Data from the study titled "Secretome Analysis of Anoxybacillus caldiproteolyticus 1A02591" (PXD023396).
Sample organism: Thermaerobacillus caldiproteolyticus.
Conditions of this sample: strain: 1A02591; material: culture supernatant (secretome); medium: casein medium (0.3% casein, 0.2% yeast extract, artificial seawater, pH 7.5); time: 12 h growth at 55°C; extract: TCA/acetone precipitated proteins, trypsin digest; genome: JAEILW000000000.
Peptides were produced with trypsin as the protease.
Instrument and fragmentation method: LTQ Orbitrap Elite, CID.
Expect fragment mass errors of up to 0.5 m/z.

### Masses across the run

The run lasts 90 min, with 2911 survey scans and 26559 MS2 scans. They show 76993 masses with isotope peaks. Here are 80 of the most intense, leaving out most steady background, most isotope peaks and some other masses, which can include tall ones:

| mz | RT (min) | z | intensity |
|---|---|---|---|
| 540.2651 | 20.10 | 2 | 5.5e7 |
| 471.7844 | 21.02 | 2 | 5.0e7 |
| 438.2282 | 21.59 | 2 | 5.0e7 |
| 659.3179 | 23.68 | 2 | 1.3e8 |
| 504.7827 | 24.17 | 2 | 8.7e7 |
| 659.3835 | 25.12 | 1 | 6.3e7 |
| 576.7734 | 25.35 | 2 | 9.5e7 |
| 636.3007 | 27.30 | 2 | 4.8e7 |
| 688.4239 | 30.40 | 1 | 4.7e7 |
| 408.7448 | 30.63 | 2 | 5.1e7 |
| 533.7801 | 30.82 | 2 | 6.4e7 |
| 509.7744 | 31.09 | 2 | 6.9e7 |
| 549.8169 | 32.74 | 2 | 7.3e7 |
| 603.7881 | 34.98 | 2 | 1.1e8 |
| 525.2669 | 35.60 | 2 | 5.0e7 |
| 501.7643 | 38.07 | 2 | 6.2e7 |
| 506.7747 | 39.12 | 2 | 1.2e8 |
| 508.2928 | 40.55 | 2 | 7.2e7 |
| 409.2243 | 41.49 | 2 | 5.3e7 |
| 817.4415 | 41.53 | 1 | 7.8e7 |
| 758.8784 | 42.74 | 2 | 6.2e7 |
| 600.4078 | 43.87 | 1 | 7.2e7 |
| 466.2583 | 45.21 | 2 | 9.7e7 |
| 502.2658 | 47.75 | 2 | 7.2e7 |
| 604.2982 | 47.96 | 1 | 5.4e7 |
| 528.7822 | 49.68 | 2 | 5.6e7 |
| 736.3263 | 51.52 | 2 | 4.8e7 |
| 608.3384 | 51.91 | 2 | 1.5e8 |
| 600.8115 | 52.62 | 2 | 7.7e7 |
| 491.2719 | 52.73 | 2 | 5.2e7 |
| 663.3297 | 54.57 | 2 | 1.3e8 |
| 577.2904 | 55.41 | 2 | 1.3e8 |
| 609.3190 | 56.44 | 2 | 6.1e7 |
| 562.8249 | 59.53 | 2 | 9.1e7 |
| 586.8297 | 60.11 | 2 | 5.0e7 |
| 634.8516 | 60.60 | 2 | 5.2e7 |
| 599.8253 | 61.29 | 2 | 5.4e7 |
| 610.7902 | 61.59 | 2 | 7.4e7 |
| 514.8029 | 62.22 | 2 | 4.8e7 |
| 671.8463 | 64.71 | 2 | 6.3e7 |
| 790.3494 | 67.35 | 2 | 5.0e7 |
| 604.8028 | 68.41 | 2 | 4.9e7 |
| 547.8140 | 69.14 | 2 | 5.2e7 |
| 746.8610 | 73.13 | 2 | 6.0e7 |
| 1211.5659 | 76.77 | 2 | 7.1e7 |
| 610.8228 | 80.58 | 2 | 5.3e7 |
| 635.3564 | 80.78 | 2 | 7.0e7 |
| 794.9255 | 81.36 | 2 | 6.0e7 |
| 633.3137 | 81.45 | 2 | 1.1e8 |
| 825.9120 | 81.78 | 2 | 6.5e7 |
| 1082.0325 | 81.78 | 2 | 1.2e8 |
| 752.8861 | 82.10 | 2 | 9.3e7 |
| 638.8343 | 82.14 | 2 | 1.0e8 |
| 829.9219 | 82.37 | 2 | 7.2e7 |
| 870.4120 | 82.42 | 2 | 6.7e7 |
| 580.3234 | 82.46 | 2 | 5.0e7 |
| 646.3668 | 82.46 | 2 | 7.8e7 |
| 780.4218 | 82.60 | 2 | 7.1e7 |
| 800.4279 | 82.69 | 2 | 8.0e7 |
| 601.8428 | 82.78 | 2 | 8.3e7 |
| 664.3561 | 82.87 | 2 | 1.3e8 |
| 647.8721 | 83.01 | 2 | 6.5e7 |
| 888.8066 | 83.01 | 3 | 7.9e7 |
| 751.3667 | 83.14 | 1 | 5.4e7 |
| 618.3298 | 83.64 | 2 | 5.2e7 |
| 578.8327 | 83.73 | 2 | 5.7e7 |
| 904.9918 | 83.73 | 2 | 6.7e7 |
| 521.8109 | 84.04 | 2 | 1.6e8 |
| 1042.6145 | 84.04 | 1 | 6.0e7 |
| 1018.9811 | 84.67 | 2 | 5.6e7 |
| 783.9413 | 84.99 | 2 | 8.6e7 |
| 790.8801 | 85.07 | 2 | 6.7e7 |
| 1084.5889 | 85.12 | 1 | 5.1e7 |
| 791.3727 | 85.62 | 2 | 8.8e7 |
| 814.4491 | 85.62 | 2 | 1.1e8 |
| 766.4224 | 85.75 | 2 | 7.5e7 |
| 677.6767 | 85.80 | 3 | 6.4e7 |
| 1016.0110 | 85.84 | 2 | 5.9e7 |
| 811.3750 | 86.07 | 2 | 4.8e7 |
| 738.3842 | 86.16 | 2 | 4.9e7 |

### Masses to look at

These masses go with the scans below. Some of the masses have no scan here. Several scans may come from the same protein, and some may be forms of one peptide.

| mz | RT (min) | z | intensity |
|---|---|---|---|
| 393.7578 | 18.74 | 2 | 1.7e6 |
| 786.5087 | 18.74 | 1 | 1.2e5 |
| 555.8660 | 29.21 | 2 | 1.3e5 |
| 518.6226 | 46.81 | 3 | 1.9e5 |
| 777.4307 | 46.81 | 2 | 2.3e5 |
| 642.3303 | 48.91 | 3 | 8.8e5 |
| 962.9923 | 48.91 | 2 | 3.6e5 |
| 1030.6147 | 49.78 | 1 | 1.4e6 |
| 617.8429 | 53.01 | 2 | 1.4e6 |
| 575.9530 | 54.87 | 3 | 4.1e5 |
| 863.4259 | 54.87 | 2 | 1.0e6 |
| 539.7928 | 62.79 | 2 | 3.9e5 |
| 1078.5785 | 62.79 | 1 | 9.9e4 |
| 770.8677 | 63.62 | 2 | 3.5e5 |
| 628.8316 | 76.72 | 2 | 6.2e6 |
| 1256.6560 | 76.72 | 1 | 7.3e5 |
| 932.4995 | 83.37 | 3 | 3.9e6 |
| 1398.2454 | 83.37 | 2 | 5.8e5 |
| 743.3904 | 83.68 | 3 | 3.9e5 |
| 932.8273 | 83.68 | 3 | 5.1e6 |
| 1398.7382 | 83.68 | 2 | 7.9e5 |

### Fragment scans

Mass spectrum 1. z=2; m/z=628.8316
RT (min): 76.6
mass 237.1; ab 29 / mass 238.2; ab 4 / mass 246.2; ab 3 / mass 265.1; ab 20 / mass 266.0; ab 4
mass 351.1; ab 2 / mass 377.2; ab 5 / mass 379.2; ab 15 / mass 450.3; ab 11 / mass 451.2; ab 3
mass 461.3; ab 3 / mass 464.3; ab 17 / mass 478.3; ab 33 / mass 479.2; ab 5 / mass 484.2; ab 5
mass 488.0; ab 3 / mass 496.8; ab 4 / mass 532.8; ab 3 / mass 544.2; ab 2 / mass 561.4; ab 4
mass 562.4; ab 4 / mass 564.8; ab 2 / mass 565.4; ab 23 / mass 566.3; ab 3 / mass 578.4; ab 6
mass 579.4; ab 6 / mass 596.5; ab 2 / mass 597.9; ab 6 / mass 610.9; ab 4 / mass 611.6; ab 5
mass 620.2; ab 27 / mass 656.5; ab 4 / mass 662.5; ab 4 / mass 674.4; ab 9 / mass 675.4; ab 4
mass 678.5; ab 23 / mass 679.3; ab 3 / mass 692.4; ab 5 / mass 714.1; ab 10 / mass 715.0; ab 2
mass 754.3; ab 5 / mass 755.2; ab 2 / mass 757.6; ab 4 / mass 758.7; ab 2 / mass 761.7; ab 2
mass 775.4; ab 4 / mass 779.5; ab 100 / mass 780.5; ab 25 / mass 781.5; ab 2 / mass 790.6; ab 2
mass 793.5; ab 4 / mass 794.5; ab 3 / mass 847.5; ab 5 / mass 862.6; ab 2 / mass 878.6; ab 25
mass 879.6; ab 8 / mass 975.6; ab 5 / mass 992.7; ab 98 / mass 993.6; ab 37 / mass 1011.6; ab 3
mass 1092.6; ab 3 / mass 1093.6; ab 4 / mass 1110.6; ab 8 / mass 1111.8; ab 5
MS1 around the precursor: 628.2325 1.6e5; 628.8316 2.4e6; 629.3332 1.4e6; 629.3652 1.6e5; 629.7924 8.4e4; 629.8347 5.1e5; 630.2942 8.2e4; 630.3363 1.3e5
Rank 1: TYNVTLTSMVK (prob. 99%)
Source protein: Basic membrane protein A (HNR31_003371, A0A7V9Z9M9, Thermaerobacillus caldiproteolyticus)
Peak identities: y7 = 779.5 | y9 = 992.7 | y9 isotope = 993.6 | b4 = 478.3 | a2 = 237.1 | p-H2O²⁺ = 620.2 | y7 isotope = 780.5 | y8 = 878.6 | y5 = 565.4 | y6 = 678.5 | b2 = 265.1 | y4 = 464.3 | b3 = 379.2 | a4 = 450.3 | b6-H2O = 674.4 | b10 = 1110.6 | y8 isotope = 879.6 | y10²⁺ = 578.4 | b5 = 579.4 | y9-NH3 = 975.6 | b10 isotope = 1111.8 | b4 isotope = 479.2 | b6 = 692.4 | y3 = 377.2 | b7 = 793.5 | b5-H2O = 561.4 | y9²⁺ = 496.8 | b10-NH3 = 1093.6 | b7-H2O = 775.4 | b9 = 1011.6 | b4-NH3 = 461.3 | b10-H2O = 1092.6 | y2 = 246.2 | y6 isotope = 679.3 | y5 isotope = 566.3 | b7 isotope = 794.5

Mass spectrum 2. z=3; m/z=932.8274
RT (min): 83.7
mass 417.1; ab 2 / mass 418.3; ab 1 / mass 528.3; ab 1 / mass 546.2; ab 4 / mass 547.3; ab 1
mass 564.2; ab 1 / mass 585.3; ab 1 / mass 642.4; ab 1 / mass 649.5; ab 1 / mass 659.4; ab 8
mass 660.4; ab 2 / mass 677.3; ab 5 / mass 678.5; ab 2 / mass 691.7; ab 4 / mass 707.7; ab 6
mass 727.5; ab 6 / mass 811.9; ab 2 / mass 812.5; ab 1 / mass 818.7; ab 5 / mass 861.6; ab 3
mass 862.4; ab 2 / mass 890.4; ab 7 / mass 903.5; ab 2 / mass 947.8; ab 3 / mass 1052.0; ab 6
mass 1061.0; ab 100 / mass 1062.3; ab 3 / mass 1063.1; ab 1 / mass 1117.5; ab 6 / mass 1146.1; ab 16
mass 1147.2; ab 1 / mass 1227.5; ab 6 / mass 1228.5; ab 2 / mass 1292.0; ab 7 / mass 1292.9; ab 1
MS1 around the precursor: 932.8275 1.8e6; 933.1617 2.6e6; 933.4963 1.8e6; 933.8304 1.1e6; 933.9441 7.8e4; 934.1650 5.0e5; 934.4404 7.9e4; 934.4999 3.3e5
Rank 1: TIEYGLPEN(+0.98)GVGIAPTQDNIKPEVLK (prob. 40%) or TIEYGLPENGVGIAPTQDN(+0.98)IKPEVLK (prob. 20%) or TIEYGLPENGVGIAPTQ(+0.98)DNIKPEVLK (prob. 10%)
Source protein: Basic membrane protein A (HNR31_003371, A0A7V9Z9M9, Thermaerobacillus caldiproteolyticus), if the peptide is right
Peak identities, assuming the first: y20²⁺ = 1061.0 | y22²⁺ or b22-H2O²⁺ = 1146.1 | b6-H2O = 659.4 | y17²⁺ = 890.4 | y24²⁺ = 1292.0 | y21²⁺ = 1117.5 | y23²⁺ = 1227.5 | y20³⁺ = 707.7 | b6 = 677.3 | y23³⁺ = 818.7 | b5-H2O = 546.2 | y18²⁺ = 947.8 | b6-H2O isotope = 660.4 | b5-H2O isotope = 547.3

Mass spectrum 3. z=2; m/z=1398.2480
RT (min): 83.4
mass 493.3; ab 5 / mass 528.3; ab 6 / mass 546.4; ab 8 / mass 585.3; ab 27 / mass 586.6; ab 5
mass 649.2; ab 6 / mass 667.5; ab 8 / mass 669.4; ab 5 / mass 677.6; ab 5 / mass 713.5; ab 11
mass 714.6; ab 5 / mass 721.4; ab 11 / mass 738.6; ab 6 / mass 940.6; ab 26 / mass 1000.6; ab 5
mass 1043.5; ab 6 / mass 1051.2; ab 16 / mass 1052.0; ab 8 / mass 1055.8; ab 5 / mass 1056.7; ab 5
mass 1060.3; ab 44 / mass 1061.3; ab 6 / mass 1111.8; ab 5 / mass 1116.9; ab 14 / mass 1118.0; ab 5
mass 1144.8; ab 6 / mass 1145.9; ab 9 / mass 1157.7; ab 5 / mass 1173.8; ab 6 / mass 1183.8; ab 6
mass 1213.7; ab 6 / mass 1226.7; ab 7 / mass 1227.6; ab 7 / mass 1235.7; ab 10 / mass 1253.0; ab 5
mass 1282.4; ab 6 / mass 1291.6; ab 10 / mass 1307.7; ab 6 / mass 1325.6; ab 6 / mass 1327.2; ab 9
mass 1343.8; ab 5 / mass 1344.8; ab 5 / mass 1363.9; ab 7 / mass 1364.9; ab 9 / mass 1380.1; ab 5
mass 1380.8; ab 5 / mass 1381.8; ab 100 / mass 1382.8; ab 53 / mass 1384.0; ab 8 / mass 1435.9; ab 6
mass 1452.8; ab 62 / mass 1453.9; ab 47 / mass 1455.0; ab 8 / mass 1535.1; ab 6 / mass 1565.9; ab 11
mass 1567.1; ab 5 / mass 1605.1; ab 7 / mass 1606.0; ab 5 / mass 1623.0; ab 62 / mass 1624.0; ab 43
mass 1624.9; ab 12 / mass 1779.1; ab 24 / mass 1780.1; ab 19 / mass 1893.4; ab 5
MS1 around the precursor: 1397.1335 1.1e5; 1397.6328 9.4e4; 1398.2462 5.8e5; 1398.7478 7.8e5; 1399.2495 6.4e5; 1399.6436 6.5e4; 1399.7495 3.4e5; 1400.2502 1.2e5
Rank 1: TIEYGLPENGVGIAPTQDNIKPEVLK (prob. 99%)
Source protein: Basic membrane protein A (HNR31_003371, A0A7V9Z9M9, Thermaerobacillus caldiproteolyticus)
Peak identities: y12 = 1381.8 | y13 = 1452.8 | y15 = 1623.0 | y12 isotope = 1382.8 | y13 isotope = 1453.9 | y20²⁺ = 1060.3 | y15 isotope = 1624.0 | y5 = 585.3 | y8 = 940.6 | y17 = 1779.1 | y17 isotope = 1780.1 | y20-H2O²⁺ = 1051.2 | y21²⁺ = 1116.9 | y6 = 713.5 | y14 = 1565.9 | y24²⁺ = 1291.6 | b5-H2O = 546.4 | y12-H2O = 1363.9 | y23²⁺ = 1226.7 | y15-H2O = 1605.1 | b12-NH3 = 1213.7 | b13-H2O = 1325.6 | y10 = 1183.8 | b9-NH3 = 1000.6 | y6 isotope = 714.6 | b13 = 1343.8

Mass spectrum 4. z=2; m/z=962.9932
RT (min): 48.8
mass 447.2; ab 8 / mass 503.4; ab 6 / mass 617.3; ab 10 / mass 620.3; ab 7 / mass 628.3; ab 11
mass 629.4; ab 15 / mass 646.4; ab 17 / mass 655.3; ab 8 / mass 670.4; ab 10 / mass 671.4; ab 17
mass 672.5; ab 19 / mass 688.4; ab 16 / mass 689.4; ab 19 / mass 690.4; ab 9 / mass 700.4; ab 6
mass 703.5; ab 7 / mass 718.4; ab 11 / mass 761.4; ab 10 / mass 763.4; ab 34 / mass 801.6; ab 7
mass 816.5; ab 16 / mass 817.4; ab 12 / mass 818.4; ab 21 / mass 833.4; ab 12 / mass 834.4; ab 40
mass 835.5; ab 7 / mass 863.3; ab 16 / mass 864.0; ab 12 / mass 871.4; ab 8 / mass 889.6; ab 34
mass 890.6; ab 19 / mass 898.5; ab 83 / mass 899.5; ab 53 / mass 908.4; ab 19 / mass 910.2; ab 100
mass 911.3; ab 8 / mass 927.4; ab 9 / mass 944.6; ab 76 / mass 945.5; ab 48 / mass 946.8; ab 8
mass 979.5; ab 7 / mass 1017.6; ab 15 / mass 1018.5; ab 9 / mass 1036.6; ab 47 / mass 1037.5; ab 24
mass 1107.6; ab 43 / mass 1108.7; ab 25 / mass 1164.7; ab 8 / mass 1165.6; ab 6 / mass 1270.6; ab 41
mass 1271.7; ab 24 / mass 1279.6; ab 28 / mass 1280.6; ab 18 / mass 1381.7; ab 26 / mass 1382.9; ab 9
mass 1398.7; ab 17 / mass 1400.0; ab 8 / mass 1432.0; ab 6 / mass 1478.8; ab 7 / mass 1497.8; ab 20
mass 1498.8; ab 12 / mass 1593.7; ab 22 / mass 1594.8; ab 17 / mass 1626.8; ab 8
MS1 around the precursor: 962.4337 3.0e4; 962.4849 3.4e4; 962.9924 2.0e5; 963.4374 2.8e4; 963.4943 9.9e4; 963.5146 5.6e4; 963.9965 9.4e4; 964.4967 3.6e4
Rank 1: AKVEVQYAGAFDQADKGK (prob. 99%)
Source protein: Basic membrane protein A (HNR31_003371, A0A7V9Z9M9, Thermaerobacillus caldiproteolyticus)
Peak identities: y10 = 1036.6 | y11 = 1107.6 | y12 = 1270.6 | b8 = 889.6 | b12 = 1279.6 | y13-NH3 = 1381.7 | y11 isotope = 1108.7 | y12 isotope = 1271.7 | y10 isotope = 1037.5 | b15 = 1593.7 | b7 = 818.4 | y14 = 1497.8 | y8 = 908.4 | b8 isotope = 890.6 | b12 isotope = 1280.6 | y13 = 1398.7 | b15 isotope = 1594.8 | y6 = 646.4 | y6-NH3 = 629.4 | b10 = 1017.6 | y14 isotope = 1498.8 | y6-H2O = 628.3 | y7 = 761.4 | y17²⁺ = 927.4 | y13-NH3 isotope = 1382.9 | b11 = 1164.7 | y15 = 1626.8 | y4 = 447.2 | b6 = 655.3 | b8-H2O = 871.4 | y9 = 979.5 | b14 = 1478.8 | b7-NH3 = 801.6 | b11 isotope = 1165.6

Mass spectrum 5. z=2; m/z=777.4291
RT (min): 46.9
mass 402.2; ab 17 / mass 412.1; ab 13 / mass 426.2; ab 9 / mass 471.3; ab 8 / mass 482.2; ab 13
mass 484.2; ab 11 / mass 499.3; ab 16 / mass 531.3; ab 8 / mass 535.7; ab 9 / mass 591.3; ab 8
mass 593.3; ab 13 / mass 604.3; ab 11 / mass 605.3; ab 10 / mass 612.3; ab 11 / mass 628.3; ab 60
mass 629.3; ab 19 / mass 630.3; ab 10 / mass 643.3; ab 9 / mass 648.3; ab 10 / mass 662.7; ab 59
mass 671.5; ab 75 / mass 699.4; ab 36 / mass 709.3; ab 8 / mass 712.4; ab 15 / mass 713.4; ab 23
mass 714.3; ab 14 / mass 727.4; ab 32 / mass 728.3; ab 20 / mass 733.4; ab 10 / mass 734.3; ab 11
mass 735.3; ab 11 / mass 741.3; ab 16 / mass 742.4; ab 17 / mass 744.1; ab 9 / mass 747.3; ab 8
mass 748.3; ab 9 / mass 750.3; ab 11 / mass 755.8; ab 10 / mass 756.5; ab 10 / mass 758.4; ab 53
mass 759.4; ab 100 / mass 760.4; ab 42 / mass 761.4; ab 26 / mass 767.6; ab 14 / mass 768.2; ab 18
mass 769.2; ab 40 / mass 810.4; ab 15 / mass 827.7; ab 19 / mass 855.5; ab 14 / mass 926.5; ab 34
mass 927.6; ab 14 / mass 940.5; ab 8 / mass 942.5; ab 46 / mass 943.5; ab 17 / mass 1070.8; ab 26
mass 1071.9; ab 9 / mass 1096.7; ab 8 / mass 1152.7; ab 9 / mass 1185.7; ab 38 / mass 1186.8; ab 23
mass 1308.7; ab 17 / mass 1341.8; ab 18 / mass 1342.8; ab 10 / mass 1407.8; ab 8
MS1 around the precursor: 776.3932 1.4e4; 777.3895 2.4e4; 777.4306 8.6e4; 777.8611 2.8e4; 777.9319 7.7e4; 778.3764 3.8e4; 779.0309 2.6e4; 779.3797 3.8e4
Rank 1: VIGVDKDQAPEGVVK (prob. 99%)
Source protein: Basic membrane protein A (HNR31_003371, A0A7V9Z9M9, Thermaerobacillus caldiproteolyticus)
Peak identities: y13²⁺ = 671.5 | y6 = 628.3 | y9 = 942.5 | y11 = 1185.7 | y7 = 699.4 | b9 = 926.5 | b7 = 727.4 | y10 = 1070.8 | y11 isotope = 1186.8 | y8 = 827.7 | y6 isotope = 629.3 | y13 = 1341.8 | y4 = 402.2 | b13 = 1308.7 | y9 isotope = 943.5 | y8-NH3 = 810.4 | b9 isotope = 927.6 | b8 = 855.5 | y11²⁺ = 593.3 | b5 = 484.2 | b6 = 612.3 | y13 isotope = 1342.8 | y10 isotope = 1071.9 | b11 = 1152.7 | b14 = 1407.8 | b7-H2O = 709.3 | y5 = 531.3

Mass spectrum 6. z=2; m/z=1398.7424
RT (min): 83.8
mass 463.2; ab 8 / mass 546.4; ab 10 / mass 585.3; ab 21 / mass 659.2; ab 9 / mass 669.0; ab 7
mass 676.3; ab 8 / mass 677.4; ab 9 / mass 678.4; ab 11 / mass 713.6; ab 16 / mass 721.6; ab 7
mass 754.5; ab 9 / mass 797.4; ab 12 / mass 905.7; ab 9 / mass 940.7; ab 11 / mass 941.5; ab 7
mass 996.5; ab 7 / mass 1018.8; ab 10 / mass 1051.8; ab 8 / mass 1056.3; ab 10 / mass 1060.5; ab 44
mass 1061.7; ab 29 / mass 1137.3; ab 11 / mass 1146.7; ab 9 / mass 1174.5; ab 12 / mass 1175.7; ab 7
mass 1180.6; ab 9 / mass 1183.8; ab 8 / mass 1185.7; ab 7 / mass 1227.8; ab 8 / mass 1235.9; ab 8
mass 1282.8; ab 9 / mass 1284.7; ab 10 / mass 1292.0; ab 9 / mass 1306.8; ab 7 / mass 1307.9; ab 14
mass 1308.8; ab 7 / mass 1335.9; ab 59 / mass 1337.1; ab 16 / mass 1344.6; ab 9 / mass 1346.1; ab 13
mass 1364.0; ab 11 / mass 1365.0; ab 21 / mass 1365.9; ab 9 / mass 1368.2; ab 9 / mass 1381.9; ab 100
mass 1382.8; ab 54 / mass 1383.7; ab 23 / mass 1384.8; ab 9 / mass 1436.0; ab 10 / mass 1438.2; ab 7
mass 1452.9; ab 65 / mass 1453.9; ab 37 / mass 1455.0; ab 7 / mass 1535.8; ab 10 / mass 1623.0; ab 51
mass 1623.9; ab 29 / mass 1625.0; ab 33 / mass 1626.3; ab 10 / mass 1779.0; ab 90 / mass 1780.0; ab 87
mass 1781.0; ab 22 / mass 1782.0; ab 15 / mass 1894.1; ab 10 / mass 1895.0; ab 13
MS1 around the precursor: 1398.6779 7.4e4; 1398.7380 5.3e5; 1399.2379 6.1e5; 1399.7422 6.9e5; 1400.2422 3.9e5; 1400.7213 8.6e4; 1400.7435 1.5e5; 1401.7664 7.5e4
Relative to scan 3, this peptide measures about 0.99 Da heavier. Recurring here: scan 3's y8, y10, y12, y13, y15, y17, y20²⁺ and y24²⁺.
Rank 1: TIEYGLPEN(+0.98)GVGIAPTQDNIKPEVLK (prob. 85%)
Source protein: Basic membrane protein A (HNR31_003371, A0A7V9Z9M9, Thermaerobacillus caldiproteolyticus)
Peak identities: y12 = 1381.9 | y17 = 1779.0 | y17 isotope = 1780.0 | y13 = 1452.9 | y12 isotope = 1382.8 | y15 = 1623.0 | y20²⁺ = 1060.5 | y13 isotope = 1453.9 | y15 isotope = 1623.9 | y5 = 585.3 | y6 = 713.6 | y18 isotope = 1895.0 | b11 = 1174.5 | y8 = 940.7 | b5-H2O = 546.4 | y18 = 1894.1 | y11 = 1284.7 | b6 = 677.4 | y24²⁺ = 1292.0 | y24-H2O²⁺ = 1282.8 | y20-H2O²⁺ = 1051.8 | y10 = 1183.8 | y8 isotope = 941.5 | b11 isotope = 1175.7

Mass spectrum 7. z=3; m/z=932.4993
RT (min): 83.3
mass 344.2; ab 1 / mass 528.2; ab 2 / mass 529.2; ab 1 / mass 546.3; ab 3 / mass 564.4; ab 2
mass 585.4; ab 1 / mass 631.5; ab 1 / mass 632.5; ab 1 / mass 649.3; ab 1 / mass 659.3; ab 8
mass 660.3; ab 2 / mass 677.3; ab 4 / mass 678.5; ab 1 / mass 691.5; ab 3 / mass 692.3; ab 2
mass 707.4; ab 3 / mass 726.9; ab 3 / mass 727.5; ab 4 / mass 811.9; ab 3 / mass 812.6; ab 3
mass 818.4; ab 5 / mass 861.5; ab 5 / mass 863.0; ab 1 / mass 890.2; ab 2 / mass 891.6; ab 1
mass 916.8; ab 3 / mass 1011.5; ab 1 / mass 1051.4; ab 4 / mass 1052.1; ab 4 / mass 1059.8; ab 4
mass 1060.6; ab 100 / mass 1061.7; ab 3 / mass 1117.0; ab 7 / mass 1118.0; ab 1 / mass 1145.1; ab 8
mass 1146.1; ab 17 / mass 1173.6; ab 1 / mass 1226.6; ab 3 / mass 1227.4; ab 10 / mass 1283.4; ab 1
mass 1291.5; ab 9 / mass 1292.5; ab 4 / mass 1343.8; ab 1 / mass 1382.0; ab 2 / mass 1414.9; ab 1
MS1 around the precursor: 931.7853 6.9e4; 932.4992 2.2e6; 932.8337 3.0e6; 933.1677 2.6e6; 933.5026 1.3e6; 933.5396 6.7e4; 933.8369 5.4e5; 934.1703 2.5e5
The same neutral mass as scan 3, in a different charge state and at about the same time. The peaks in common include that scan's b13, y23²⁺ and y24²⁺.
Rank 1: TIEYGLPENGVGIAPTQDNIKPEVLK (prob. 99%)
Source protein: Basic membrane protein A (HNR31_003371, A0A7V9Z9M9, Thermaerobacillus caldiproteolyticus)
Peak identities: y24²⁺ = 1291.5 | b6-H2O = 659.3 | y22²⁺ = 1145.1 | y23³⁺ = 818.4 | y16²⁺ = 861.5 | b6 = 677.3 | y13²⁺ = 726.9 | y12²⁺ = 691.5 | b5-H2O = 546.3 | y15²⁺ = 811.9 | y23²⁺ = 1226.6 | y17²⁺ = 890.2 | b6-H2O isotope = 660.3 | b13 = 1343.8 | b6 isotope = 678.5

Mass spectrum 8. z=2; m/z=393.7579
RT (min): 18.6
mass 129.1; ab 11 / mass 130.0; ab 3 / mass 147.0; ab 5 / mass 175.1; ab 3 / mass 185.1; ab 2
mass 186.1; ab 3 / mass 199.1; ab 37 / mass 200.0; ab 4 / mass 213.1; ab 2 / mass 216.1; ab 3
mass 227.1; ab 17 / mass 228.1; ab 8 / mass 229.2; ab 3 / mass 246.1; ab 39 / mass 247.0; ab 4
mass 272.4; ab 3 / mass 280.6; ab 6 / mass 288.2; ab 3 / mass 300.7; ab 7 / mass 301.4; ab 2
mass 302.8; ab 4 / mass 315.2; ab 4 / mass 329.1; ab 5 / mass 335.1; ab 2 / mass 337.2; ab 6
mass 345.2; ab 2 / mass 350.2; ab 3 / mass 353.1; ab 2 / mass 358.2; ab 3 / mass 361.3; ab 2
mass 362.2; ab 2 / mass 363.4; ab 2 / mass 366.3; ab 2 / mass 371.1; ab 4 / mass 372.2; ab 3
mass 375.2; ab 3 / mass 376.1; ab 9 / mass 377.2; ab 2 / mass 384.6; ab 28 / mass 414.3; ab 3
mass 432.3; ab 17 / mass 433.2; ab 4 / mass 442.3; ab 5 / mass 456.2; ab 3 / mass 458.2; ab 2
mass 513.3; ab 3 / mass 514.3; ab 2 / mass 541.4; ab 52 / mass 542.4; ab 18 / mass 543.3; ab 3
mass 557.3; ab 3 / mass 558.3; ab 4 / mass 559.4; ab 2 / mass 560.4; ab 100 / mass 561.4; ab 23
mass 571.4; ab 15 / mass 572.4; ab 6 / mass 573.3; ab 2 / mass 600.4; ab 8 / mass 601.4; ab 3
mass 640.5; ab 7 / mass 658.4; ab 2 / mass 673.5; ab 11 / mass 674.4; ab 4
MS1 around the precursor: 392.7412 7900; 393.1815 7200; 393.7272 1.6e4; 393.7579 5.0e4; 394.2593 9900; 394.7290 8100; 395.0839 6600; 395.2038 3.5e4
Rank 1: IIKGEVK (prob. 95%)
Source protein: Basic membrane protein A (HNR31_003371, A0A7V9Z9M9, Thermaerobacillus caldiproteolyticus)
Peak identities: y5 = 560.4 | b5 = 541.4 | y2 = 246.1 | a2 = 199.1 | p-H2O²⁺ = 384.6 | y5 isotope = 561.4 | y4 = 432.3 | b2 = 227.1 | y6 = 673.5 | y1-H2O = 129.1 | b6 = 640.5 | y6 isotope = 674.4 | y4 isotope = 433.2 | y4-H2O = 414.3

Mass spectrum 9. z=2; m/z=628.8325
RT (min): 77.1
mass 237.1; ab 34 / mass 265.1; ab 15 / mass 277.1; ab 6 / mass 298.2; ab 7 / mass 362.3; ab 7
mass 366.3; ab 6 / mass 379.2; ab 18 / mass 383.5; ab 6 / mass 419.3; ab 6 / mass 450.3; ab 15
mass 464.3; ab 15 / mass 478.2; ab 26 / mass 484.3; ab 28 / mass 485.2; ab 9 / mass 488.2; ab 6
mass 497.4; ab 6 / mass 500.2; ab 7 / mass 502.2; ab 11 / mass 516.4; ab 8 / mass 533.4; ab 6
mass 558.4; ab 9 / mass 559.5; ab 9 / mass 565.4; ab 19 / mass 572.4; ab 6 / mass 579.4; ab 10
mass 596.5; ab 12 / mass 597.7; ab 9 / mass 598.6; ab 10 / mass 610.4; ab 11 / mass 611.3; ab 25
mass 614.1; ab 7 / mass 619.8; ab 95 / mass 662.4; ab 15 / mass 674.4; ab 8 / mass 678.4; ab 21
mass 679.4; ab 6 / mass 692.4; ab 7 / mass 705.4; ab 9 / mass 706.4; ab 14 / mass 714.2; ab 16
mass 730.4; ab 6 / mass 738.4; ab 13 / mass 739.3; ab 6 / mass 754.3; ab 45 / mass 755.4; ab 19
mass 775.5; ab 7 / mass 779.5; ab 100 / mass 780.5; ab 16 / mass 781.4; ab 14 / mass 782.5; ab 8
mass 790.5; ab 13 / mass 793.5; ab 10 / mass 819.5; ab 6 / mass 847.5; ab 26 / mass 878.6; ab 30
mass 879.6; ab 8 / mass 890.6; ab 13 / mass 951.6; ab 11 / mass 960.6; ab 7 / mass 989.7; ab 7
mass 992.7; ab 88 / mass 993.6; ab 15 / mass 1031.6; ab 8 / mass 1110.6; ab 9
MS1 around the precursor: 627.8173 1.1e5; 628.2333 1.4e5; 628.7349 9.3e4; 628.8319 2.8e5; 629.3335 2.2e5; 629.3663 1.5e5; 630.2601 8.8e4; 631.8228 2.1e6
The same precursor as scan 1. Shared peaks include that scan's b7, b10, y4, y5, y6, y7, y8 and y9.
Rank 1: TYNVTLTSMVK (prob. 99%)
Source protein: Basic membrane protein A (HNR31_003371, A0A7V9Z9M9, Thermaerobacillus caldiproteolyticus)
Peak identities: y7 = 779.5 | p-H2O²⁺ = 619.8 | y9 = 992.7 | a2 = 237.1 | y8 = 878.6 | b4 = 478.2 | y6 = 678.4 | y5 = 565.4 | b3 = 379.2 | y7 isotope = 780.5 | y4 = 464.3 | y9 isotope = 993.6 | b2 = 265.1 | a4 = 450.3 | b5 = 579.4 | b7 = 793.5 | b10 = 1110.6 | b6-H2O = 674.4 | y8 isotope = 879.6 | b6 = 692.4 | b3-NH3 = 362.3 | b7-H2O = 775.5 | y6 isotope = 679.4

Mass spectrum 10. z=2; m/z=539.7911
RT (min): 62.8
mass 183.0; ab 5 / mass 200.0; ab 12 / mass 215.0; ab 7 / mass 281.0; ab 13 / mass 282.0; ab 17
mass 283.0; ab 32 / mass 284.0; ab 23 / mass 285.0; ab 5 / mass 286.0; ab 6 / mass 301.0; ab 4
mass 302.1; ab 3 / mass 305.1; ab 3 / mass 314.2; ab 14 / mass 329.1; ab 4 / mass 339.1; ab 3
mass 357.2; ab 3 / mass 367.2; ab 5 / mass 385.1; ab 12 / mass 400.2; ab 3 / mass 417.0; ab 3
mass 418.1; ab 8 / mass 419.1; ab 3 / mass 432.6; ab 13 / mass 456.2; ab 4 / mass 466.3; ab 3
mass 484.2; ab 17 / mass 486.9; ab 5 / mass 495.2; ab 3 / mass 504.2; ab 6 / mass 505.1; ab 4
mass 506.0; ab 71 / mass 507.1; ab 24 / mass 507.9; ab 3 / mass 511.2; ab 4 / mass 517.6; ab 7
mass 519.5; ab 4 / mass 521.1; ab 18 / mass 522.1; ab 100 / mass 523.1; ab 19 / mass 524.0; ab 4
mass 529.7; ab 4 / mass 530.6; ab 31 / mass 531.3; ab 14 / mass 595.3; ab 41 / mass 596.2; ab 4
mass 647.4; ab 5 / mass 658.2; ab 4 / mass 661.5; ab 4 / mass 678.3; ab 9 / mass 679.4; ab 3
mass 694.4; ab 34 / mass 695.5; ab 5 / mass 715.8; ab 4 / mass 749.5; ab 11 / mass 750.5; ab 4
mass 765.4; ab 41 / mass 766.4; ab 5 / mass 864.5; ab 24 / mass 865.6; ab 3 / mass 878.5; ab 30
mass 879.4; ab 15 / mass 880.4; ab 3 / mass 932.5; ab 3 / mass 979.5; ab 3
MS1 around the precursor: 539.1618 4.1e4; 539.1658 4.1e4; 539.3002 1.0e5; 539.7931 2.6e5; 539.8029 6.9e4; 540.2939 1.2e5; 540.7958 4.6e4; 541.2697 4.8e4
Rank 1: VDVAVYDVAK (prob. 99%)
Source protein: Basic membrane protein A (HNR31_003371, A0A7V9Z9M9, Thermaerobacillus caldiproteolyticus)
Peak identities: y7 = 765.4 | y5 = 595.3 | y6 = 694.4 | p-H2O²⁺ = 530.6 | y8 = 864.5 | b5 = 484.2 | b3 = 314.2 | b4 = 385.1 | b2 = 215.0 | b6 = 647.4 | y7 isotope = 766.4 | b4-H2O = 367.2 | y6 isotope = 695.5 | y5 isotope = 596.2 | y8 isotope = 865.6 | b5-H2O = 466.3 | a4 = 357.2 | b9 = 932.5 | y9 = 979.5

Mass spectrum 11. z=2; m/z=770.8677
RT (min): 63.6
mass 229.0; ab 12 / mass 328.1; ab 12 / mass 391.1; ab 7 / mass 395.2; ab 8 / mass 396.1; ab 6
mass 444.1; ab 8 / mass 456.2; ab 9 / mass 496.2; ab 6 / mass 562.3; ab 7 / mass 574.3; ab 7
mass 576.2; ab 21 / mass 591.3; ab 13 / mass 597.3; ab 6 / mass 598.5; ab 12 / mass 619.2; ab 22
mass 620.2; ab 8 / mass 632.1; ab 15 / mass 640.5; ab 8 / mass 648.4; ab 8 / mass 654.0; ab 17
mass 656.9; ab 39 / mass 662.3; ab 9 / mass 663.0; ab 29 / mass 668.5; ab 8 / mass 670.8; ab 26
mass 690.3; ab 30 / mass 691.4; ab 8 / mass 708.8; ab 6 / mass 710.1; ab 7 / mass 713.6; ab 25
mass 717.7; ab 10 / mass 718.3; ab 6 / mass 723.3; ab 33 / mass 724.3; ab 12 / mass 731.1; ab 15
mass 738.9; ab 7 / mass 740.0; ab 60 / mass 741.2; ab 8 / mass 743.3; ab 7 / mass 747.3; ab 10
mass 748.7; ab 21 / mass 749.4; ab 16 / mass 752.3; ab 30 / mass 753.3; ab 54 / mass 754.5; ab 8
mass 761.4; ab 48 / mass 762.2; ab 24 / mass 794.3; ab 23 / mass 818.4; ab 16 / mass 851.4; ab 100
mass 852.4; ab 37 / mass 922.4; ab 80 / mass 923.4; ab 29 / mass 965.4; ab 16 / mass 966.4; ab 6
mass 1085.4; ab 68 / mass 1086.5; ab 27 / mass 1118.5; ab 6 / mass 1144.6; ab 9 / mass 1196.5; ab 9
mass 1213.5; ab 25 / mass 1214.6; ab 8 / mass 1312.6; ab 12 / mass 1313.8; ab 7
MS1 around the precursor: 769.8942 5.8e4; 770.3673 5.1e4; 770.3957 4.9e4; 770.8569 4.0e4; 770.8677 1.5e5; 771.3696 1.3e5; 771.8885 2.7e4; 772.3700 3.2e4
Rank 1: VEVQYAGAFDQADK (prob. 99%)
Source protein: Basic membrane protein A (HNR31_003371, A0A7V9Z9M9, Thermaerobacillus caldiproteolyticus)
Peak identities: y8 = 851.4 | y9 = 922.4 | y10 = 1085.4 | y12²⁺ = 656.9 | y8 isotope = 852.4 | y6 = 723.3 | b6 = 690.3 | y9 isotope = 923.4 | y10 isotope = 1086.5 | y11 = 1213.5 | y7 = 794.3 | b5 = 619.2 | y5 = 576.2 | b9 = 965.4 | b8 = 818.4 | a5 = 591.3 | y12 = 1312.6 | b3 = 328.1 | y11-H2O²⁺ = 598.5 | y6 isotope = 724.3 | b2 = 229.0 | b7 = 747.3 | b4 = 456.2 | y11-NH3 = 1196.5 | a6 = 662.3 | y11 isotope = 1214.6 | b6 isotope = 691.4 | b5 isotope = 620.2 | y4-NH3 = 444.1 | b9 isotope = 966.4

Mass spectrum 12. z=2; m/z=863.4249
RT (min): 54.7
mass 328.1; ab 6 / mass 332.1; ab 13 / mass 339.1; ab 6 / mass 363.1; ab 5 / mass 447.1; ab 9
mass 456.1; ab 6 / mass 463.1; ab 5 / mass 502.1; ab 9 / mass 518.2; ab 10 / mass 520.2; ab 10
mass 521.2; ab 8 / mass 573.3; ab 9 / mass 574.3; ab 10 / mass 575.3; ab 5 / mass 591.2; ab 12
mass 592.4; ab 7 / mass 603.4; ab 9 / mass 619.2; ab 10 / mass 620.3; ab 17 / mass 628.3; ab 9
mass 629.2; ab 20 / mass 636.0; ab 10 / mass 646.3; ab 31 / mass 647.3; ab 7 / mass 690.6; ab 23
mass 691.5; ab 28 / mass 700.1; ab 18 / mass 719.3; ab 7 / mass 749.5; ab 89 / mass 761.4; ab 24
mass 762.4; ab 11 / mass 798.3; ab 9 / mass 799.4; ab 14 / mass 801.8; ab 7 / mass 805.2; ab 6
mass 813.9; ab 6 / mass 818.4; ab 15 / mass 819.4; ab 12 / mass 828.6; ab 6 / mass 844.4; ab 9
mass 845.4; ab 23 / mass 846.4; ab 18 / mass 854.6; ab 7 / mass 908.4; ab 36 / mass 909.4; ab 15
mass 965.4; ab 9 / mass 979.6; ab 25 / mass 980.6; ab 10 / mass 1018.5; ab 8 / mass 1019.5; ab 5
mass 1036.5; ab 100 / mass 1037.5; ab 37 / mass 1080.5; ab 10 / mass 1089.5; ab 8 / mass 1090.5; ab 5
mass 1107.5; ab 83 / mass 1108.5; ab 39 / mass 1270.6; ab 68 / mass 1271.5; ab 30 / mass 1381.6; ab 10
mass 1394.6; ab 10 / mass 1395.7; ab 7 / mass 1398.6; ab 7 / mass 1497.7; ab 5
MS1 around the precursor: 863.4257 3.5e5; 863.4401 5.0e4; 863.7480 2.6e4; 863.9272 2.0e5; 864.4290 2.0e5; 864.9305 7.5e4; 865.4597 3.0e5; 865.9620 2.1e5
Against scan 11, the neutral mass is about 185.11 Da heavier. The peaks in common include that scan's b3, b4, b5, b8 and b9. Moved by the same mass: scan 11's y5 to 761.4 (y7 here), y6 to 908.4 (y8 here), y8 to 1036.5 (y10 here), y9 to 1107.5 (y11 here), y10 to 1270.6 (y12 here).
Rank 1: VEVQYAGAFDQADKGK (prob. 99%)
Source protein: Basic membrane protein A (HNR31_003371, A0A7V9Z9M9, Thermaerobacillus caldiproteolyticus)
Peak identities: y10 = 1036.5 | y14²⁺ = 749.5 | y11 = 1107.5 | y12 = 1270.6 | y11 isotope = 1108.5 | y10 isotope = 1037.5 | y8 = 908.4 | y6 = 646.3 | y12 isotope = 1271.5 | y7 = 761.4 | y6-NH3 = 629.2 | y13²⁺ = 700.1 | b8 = 818.4 | y8 isotope = 909.4 | y3 = 332.1 | a5 = 591.2 | y7 isotope = 762.4 | y13-NH3 = 1381.6 | b5 = 619.2 | b10 = 1080.5 | b13 = 1394.6 | y5 = 518.2 | y12²⁺ = 636.0 | b9 = 965.4 | y6-H2O = 628.3 | y4 = 447.1 | y10-H2O = 1018.5 | y11-H2O = 1089.5 | p-H2O²⁺ = 854.6 | y6 isotope = 647.3 | y13 = 1398.6 | a7 = 719.3 | b13 isotope = 1395.7 | y15²⁺ = 813.9 | b3 = 328.1 | b4 = 456.1 | y14 = 1497.7

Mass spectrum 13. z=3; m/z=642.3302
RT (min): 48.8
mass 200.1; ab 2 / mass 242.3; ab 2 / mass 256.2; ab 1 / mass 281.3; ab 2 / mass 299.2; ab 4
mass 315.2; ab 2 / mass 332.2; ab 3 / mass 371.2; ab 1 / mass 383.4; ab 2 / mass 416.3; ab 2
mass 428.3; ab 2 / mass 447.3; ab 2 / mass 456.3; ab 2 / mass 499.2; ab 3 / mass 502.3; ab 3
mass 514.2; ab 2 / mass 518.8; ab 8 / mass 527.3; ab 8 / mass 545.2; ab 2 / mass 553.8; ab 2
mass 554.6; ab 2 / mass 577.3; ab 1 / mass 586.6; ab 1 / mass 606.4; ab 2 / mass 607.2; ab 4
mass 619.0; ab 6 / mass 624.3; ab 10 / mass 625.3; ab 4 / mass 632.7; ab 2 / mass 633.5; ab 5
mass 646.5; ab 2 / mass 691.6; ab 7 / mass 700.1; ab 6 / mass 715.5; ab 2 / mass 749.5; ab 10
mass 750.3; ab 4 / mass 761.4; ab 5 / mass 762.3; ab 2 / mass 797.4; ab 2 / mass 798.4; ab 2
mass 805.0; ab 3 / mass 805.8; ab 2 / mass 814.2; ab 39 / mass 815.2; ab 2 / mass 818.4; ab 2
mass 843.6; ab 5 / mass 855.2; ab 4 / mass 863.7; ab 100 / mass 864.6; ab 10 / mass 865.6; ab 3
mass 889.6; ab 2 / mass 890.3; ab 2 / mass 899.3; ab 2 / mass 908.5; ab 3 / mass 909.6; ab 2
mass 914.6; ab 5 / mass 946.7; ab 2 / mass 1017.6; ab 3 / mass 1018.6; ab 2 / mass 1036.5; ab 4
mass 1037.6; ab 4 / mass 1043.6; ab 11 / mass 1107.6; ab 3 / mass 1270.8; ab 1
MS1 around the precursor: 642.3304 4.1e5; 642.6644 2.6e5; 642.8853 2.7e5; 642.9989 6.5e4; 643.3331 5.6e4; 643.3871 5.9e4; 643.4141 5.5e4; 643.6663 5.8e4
Same neutral mass as scan 4, at another charge and at about the same time. Shared peaks include that scan's b7, b10, y4, y7, y8, y10 and y11.
Rank 1: AKVEVQYAGAFDQADKGK (prob. 99%)
Source protein: Basic membrane protein A (HNR31_003371, A0A7V9Z9M9, Thermaerobacillus caldiproteolyticus)
Peak identities: y16²⁺ = 863.7 | y15²⁺ = 814.2 | y14²⁺ = 749.5 | y10²⁺ = 518.8 | b5 = 527.3 | y13²⁺ = 700.1 | y7 = 761.4 | y10 = 1036.5 | b3 = 299.2 | y8 = 908.5 | b10 = 1017.6 | y15-H2O²⁺ = 805.0 | y3 = 332.2 | y11 = 1107.6 | b7 = 818.4 | b2 = 200.1 | b4 = 428.3 | y7 isotope = 762.3 | y8 isotope = 909.6 | b10 isotope = 1018.6 | y4 = 447.3

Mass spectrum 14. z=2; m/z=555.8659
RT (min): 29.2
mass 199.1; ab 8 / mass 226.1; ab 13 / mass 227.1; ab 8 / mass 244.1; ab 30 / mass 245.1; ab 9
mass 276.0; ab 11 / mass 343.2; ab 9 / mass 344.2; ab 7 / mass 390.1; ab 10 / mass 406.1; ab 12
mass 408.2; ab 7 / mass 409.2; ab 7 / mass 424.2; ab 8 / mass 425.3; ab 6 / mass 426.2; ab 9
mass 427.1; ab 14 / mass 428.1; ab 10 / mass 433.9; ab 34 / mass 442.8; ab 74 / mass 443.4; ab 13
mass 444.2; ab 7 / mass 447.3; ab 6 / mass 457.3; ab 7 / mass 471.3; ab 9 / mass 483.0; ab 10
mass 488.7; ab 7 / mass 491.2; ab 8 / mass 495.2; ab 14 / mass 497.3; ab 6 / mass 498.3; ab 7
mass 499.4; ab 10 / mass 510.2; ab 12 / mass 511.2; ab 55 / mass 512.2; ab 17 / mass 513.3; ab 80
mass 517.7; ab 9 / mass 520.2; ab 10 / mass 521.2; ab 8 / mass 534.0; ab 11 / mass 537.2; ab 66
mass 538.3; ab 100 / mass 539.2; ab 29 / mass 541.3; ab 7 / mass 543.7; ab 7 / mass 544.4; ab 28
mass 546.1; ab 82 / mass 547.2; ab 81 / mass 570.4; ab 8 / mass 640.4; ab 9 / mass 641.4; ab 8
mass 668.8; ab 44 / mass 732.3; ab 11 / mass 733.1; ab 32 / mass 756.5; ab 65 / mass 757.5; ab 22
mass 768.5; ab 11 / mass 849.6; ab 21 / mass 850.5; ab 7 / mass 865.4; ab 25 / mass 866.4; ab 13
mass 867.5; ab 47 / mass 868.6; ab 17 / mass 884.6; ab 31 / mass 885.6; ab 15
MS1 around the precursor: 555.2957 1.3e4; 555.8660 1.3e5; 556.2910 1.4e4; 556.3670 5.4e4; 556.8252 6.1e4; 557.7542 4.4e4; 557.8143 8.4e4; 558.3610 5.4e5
Compared with scan 8, this peptide measures about 324.22 Da heavier. Shared peaks include that scan's b5 and b6. Moved by the same mass: scan 8's y2 to 570.4 (y5 here), y4 to 756.5 (y7 here), y5 to 884.6 (y8 here).
Rank 1: IIKGEVKVPK (prob. 99%)
Source protein: Basic membrane protein A (HNR31_003371, A0A7V9Z9M9, Thermaerobacillus caldiproteolyticus)
Peak identities: y8²⁺ = 442.8 | y7 = 756.5 | b8 = 867.5 | y8 = 884.6 | y2 = 244.1 | y7 isotope = 757.5 | b8-H2O = 849.6 | b8 isotope = 868.6 | y8 isotope = 885.6 | y2-H2O = 226.1 | b7 = 768.5 | y9²⁺ = 499.4 | b6 = 640.4 | y4 = 471.3 | y3 = 343.2 | a2 = 199.1 | y5 = 570.4 | b5 = 541.3

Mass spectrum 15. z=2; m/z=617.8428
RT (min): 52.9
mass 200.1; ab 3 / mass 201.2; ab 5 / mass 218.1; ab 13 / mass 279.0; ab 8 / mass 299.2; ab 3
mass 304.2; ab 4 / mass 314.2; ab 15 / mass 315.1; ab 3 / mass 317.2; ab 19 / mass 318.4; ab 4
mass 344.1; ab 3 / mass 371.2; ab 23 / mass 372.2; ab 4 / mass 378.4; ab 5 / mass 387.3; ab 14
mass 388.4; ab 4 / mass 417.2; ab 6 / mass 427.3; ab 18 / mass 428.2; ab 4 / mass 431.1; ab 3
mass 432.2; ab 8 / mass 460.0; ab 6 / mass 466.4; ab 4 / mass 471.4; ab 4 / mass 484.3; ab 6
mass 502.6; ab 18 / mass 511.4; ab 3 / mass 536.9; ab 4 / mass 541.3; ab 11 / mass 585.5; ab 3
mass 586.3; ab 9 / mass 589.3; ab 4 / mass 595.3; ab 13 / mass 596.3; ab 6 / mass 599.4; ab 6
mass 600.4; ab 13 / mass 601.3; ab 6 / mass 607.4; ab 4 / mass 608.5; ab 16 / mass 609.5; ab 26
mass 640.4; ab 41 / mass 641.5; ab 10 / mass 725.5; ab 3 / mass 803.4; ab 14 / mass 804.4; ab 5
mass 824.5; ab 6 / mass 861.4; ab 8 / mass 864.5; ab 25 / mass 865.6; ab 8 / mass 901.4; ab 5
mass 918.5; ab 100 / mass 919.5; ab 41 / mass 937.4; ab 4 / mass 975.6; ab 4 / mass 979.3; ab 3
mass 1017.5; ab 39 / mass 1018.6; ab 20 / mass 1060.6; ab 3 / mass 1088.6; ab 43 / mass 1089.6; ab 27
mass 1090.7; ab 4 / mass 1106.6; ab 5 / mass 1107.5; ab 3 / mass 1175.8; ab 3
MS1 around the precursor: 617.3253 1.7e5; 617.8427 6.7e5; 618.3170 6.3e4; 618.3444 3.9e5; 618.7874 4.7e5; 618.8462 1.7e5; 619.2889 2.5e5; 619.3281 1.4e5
Relative to scan 10, this peptide measures about 156.10 Da heavier. Shared peaks include scan 10's y5 and y8. Shifted by that mass: that scan's b2 to 371.2 (b3 here), b4 to 541.3 (b5 here), b5 to 640.4 (b6 here), b6 to 803.4 (b7 here), b9 to 1088.6 (b10 here).
Rank 1: RVDVAVYDVAK (prob. 99%)
Source protein: Basic membrane protein A (HNR31_003371, A0A7V9Z9M9, Thermaerobacillus caldiproteolyticus)
Peak identities: b8 = 918.5 | b10 = 1088.6 | b6 = 640.4 | b8 isotope = 919.5 | b9 = 1017.5 | b10 isotope = 1089.6 | y8 = 864.5 | b3 = 371.2 | b9 isotope = 1018.6 | y3 = 317.2 | b7 = 803.4 | y5 = 595.3 | y2 = 218.1 | b5 = 541.3 | b6 isotope = 641.5 | y4 = 432.2 | y8 isotope = 865.6 | y5 isotope = 596.3 | y2-NH3 = 201.2 | b7 isotope = 804.4 | b8-NH3 = 901.4 | b3 isotope = 372.2 | y3-H2O = 299.2 | y2-H2O = 200.1

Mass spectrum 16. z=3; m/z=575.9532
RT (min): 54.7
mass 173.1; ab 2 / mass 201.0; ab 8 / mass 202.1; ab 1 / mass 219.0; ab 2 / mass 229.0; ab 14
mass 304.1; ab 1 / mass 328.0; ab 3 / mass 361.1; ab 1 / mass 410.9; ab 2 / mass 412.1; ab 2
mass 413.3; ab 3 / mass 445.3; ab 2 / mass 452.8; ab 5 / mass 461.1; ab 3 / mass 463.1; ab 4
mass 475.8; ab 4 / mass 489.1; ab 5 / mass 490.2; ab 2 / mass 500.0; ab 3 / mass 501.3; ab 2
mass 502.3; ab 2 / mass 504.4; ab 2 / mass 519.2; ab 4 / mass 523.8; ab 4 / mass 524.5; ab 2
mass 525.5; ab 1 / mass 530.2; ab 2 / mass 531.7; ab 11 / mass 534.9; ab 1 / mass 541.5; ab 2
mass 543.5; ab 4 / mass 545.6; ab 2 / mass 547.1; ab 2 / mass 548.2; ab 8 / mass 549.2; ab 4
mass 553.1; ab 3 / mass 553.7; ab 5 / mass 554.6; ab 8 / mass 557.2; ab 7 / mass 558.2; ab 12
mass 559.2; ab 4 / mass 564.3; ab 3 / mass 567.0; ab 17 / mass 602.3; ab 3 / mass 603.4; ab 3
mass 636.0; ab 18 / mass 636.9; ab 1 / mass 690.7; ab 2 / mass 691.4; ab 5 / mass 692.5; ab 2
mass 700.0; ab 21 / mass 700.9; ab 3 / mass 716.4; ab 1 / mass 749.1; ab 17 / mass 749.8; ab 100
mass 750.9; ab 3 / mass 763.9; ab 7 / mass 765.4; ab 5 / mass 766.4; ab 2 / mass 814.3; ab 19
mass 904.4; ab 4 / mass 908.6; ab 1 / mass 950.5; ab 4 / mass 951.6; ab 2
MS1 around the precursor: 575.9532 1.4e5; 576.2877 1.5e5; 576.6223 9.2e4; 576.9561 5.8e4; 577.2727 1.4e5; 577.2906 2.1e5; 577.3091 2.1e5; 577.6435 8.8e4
Same neutral mass as scan 12, at another charge and at about the same time. Recurring here: that scan's b3, y12²⁺, y13²⁺, y14²⁺ and y15²⁺.
Rank 1: VEVQYAGAFDQADKGK (prob. 99%)
Source protein: Basic membrane protein A (HNR31_003371, A0A7V9Z9M9, Thermaerobacillus caldiproteolyticus)
Peak identities: y14²⁺ = 749.8 | y13²⁺ = 700.0 | y15²⁺ = 814.3 | y12²⁺ = 636.0 | b2 = 229.0 | b10-H2O²⁺ = 531.7 | b5-NH3 = 602.3 | b3 = 328.0

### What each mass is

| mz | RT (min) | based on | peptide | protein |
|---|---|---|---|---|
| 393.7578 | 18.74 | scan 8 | IIKGEVK | Basic membrane protein A (A0A7V9Z9M9) |
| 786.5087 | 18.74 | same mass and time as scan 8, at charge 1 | IIKGEVK | Basic membrane protein A (A0A7V9Z9M9) |
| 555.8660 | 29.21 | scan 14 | IIKGEVKVPK | Basic membrane protein A (A0A7V9Z9M9) |
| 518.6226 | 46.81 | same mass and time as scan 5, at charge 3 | VIGVDKDQAPEGVVK | Basic membrane protein A (A0A7V9Z9M9) |
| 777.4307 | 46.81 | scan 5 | VIGVDKDQAPEGVVK | Basic membrane protein A (A0A7V9Z9M9) |
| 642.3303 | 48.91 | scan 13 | AKVEVQYAGAFDQADKGK | Basic membrane protein A (A0A7V9Z9M9) |
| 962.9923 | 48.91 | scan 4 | AKVEVQYAGAFDQADKGK | Basic membrane protein A (A0A7V9Z9M9) |
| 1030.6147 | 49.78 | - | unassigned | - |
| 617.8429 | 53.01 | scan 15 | RVDVAVYDVAK | Basic membrane protein A (A0A7V9Z9M9) |
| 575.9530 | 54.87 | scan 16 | VEVQYAGAFDQADKGK | Basic membrane protein A (A0A7V9Z9M9) |
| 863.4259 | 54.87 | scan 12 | VEVQYAGAFDQADKGK | Basic membrane protein A (A0A7V9Z9M9) |
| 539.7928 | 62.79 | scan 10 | VDVAVYDVAK | Basic membrane protein A (A0A7V9Z9M9) |
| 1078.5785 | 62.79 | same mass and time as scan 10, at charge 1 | VDVAVYDVAK | Basic membrane protein A (A0A7V9Z9M9) |
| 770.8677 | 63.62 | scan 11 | VEVQYAGAFDQADK | Basic membrane protein A (A0A7V9Z9M9) |
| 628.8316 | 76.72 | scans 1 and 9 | TYNVTLTSMVK | Basic membrane protein A (A0A7V9Z9M9) |
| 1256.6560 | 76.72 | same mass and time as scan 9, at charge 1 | TYNVTLTSMVK | Basic membrane protein A (A0A7V9Z9M9) |
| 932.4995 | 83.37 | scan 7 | TIEYGLPENGVGIAPTQDNIKPEVLK | Basic membrane protein A (A0A7V9Z9M9) |
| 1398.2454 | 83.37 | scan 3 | TIEYGLPENGVGIAPTQDNIKPEVLK | Basic membrane protein A (A0A7V9Z9M9) |
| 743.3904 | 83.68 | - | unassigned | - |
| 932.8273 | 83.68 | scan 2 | TIEYGLPEN(+0.98)GVGIAPTQDNIKPEVLK (only a guess) | Basic membrane protein A (A0A7V9Z9M9), if the peptide is right |
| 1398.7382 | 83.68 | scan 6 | TIEYGLPEN(+0.98)GVGIAPTQDNIKPEVLK | Basic membrane protein A (A0A7V9Z9M9) |

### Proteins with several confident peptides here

- Scans 1, 3, 4, 5, 6, 7, 8, 9, 10, 11, 12, 13, 14, 15 and 16: 10 peptides of Basic membrane protein A (HNR31_003371, A0A7V9Z9M9, Thermaerobacillus caldiproteolyticus). These scans cover residues 193-210, 253-267, 272-293, 305-330 and 339-348 of its 361 residues. Scan 2 may belong here too.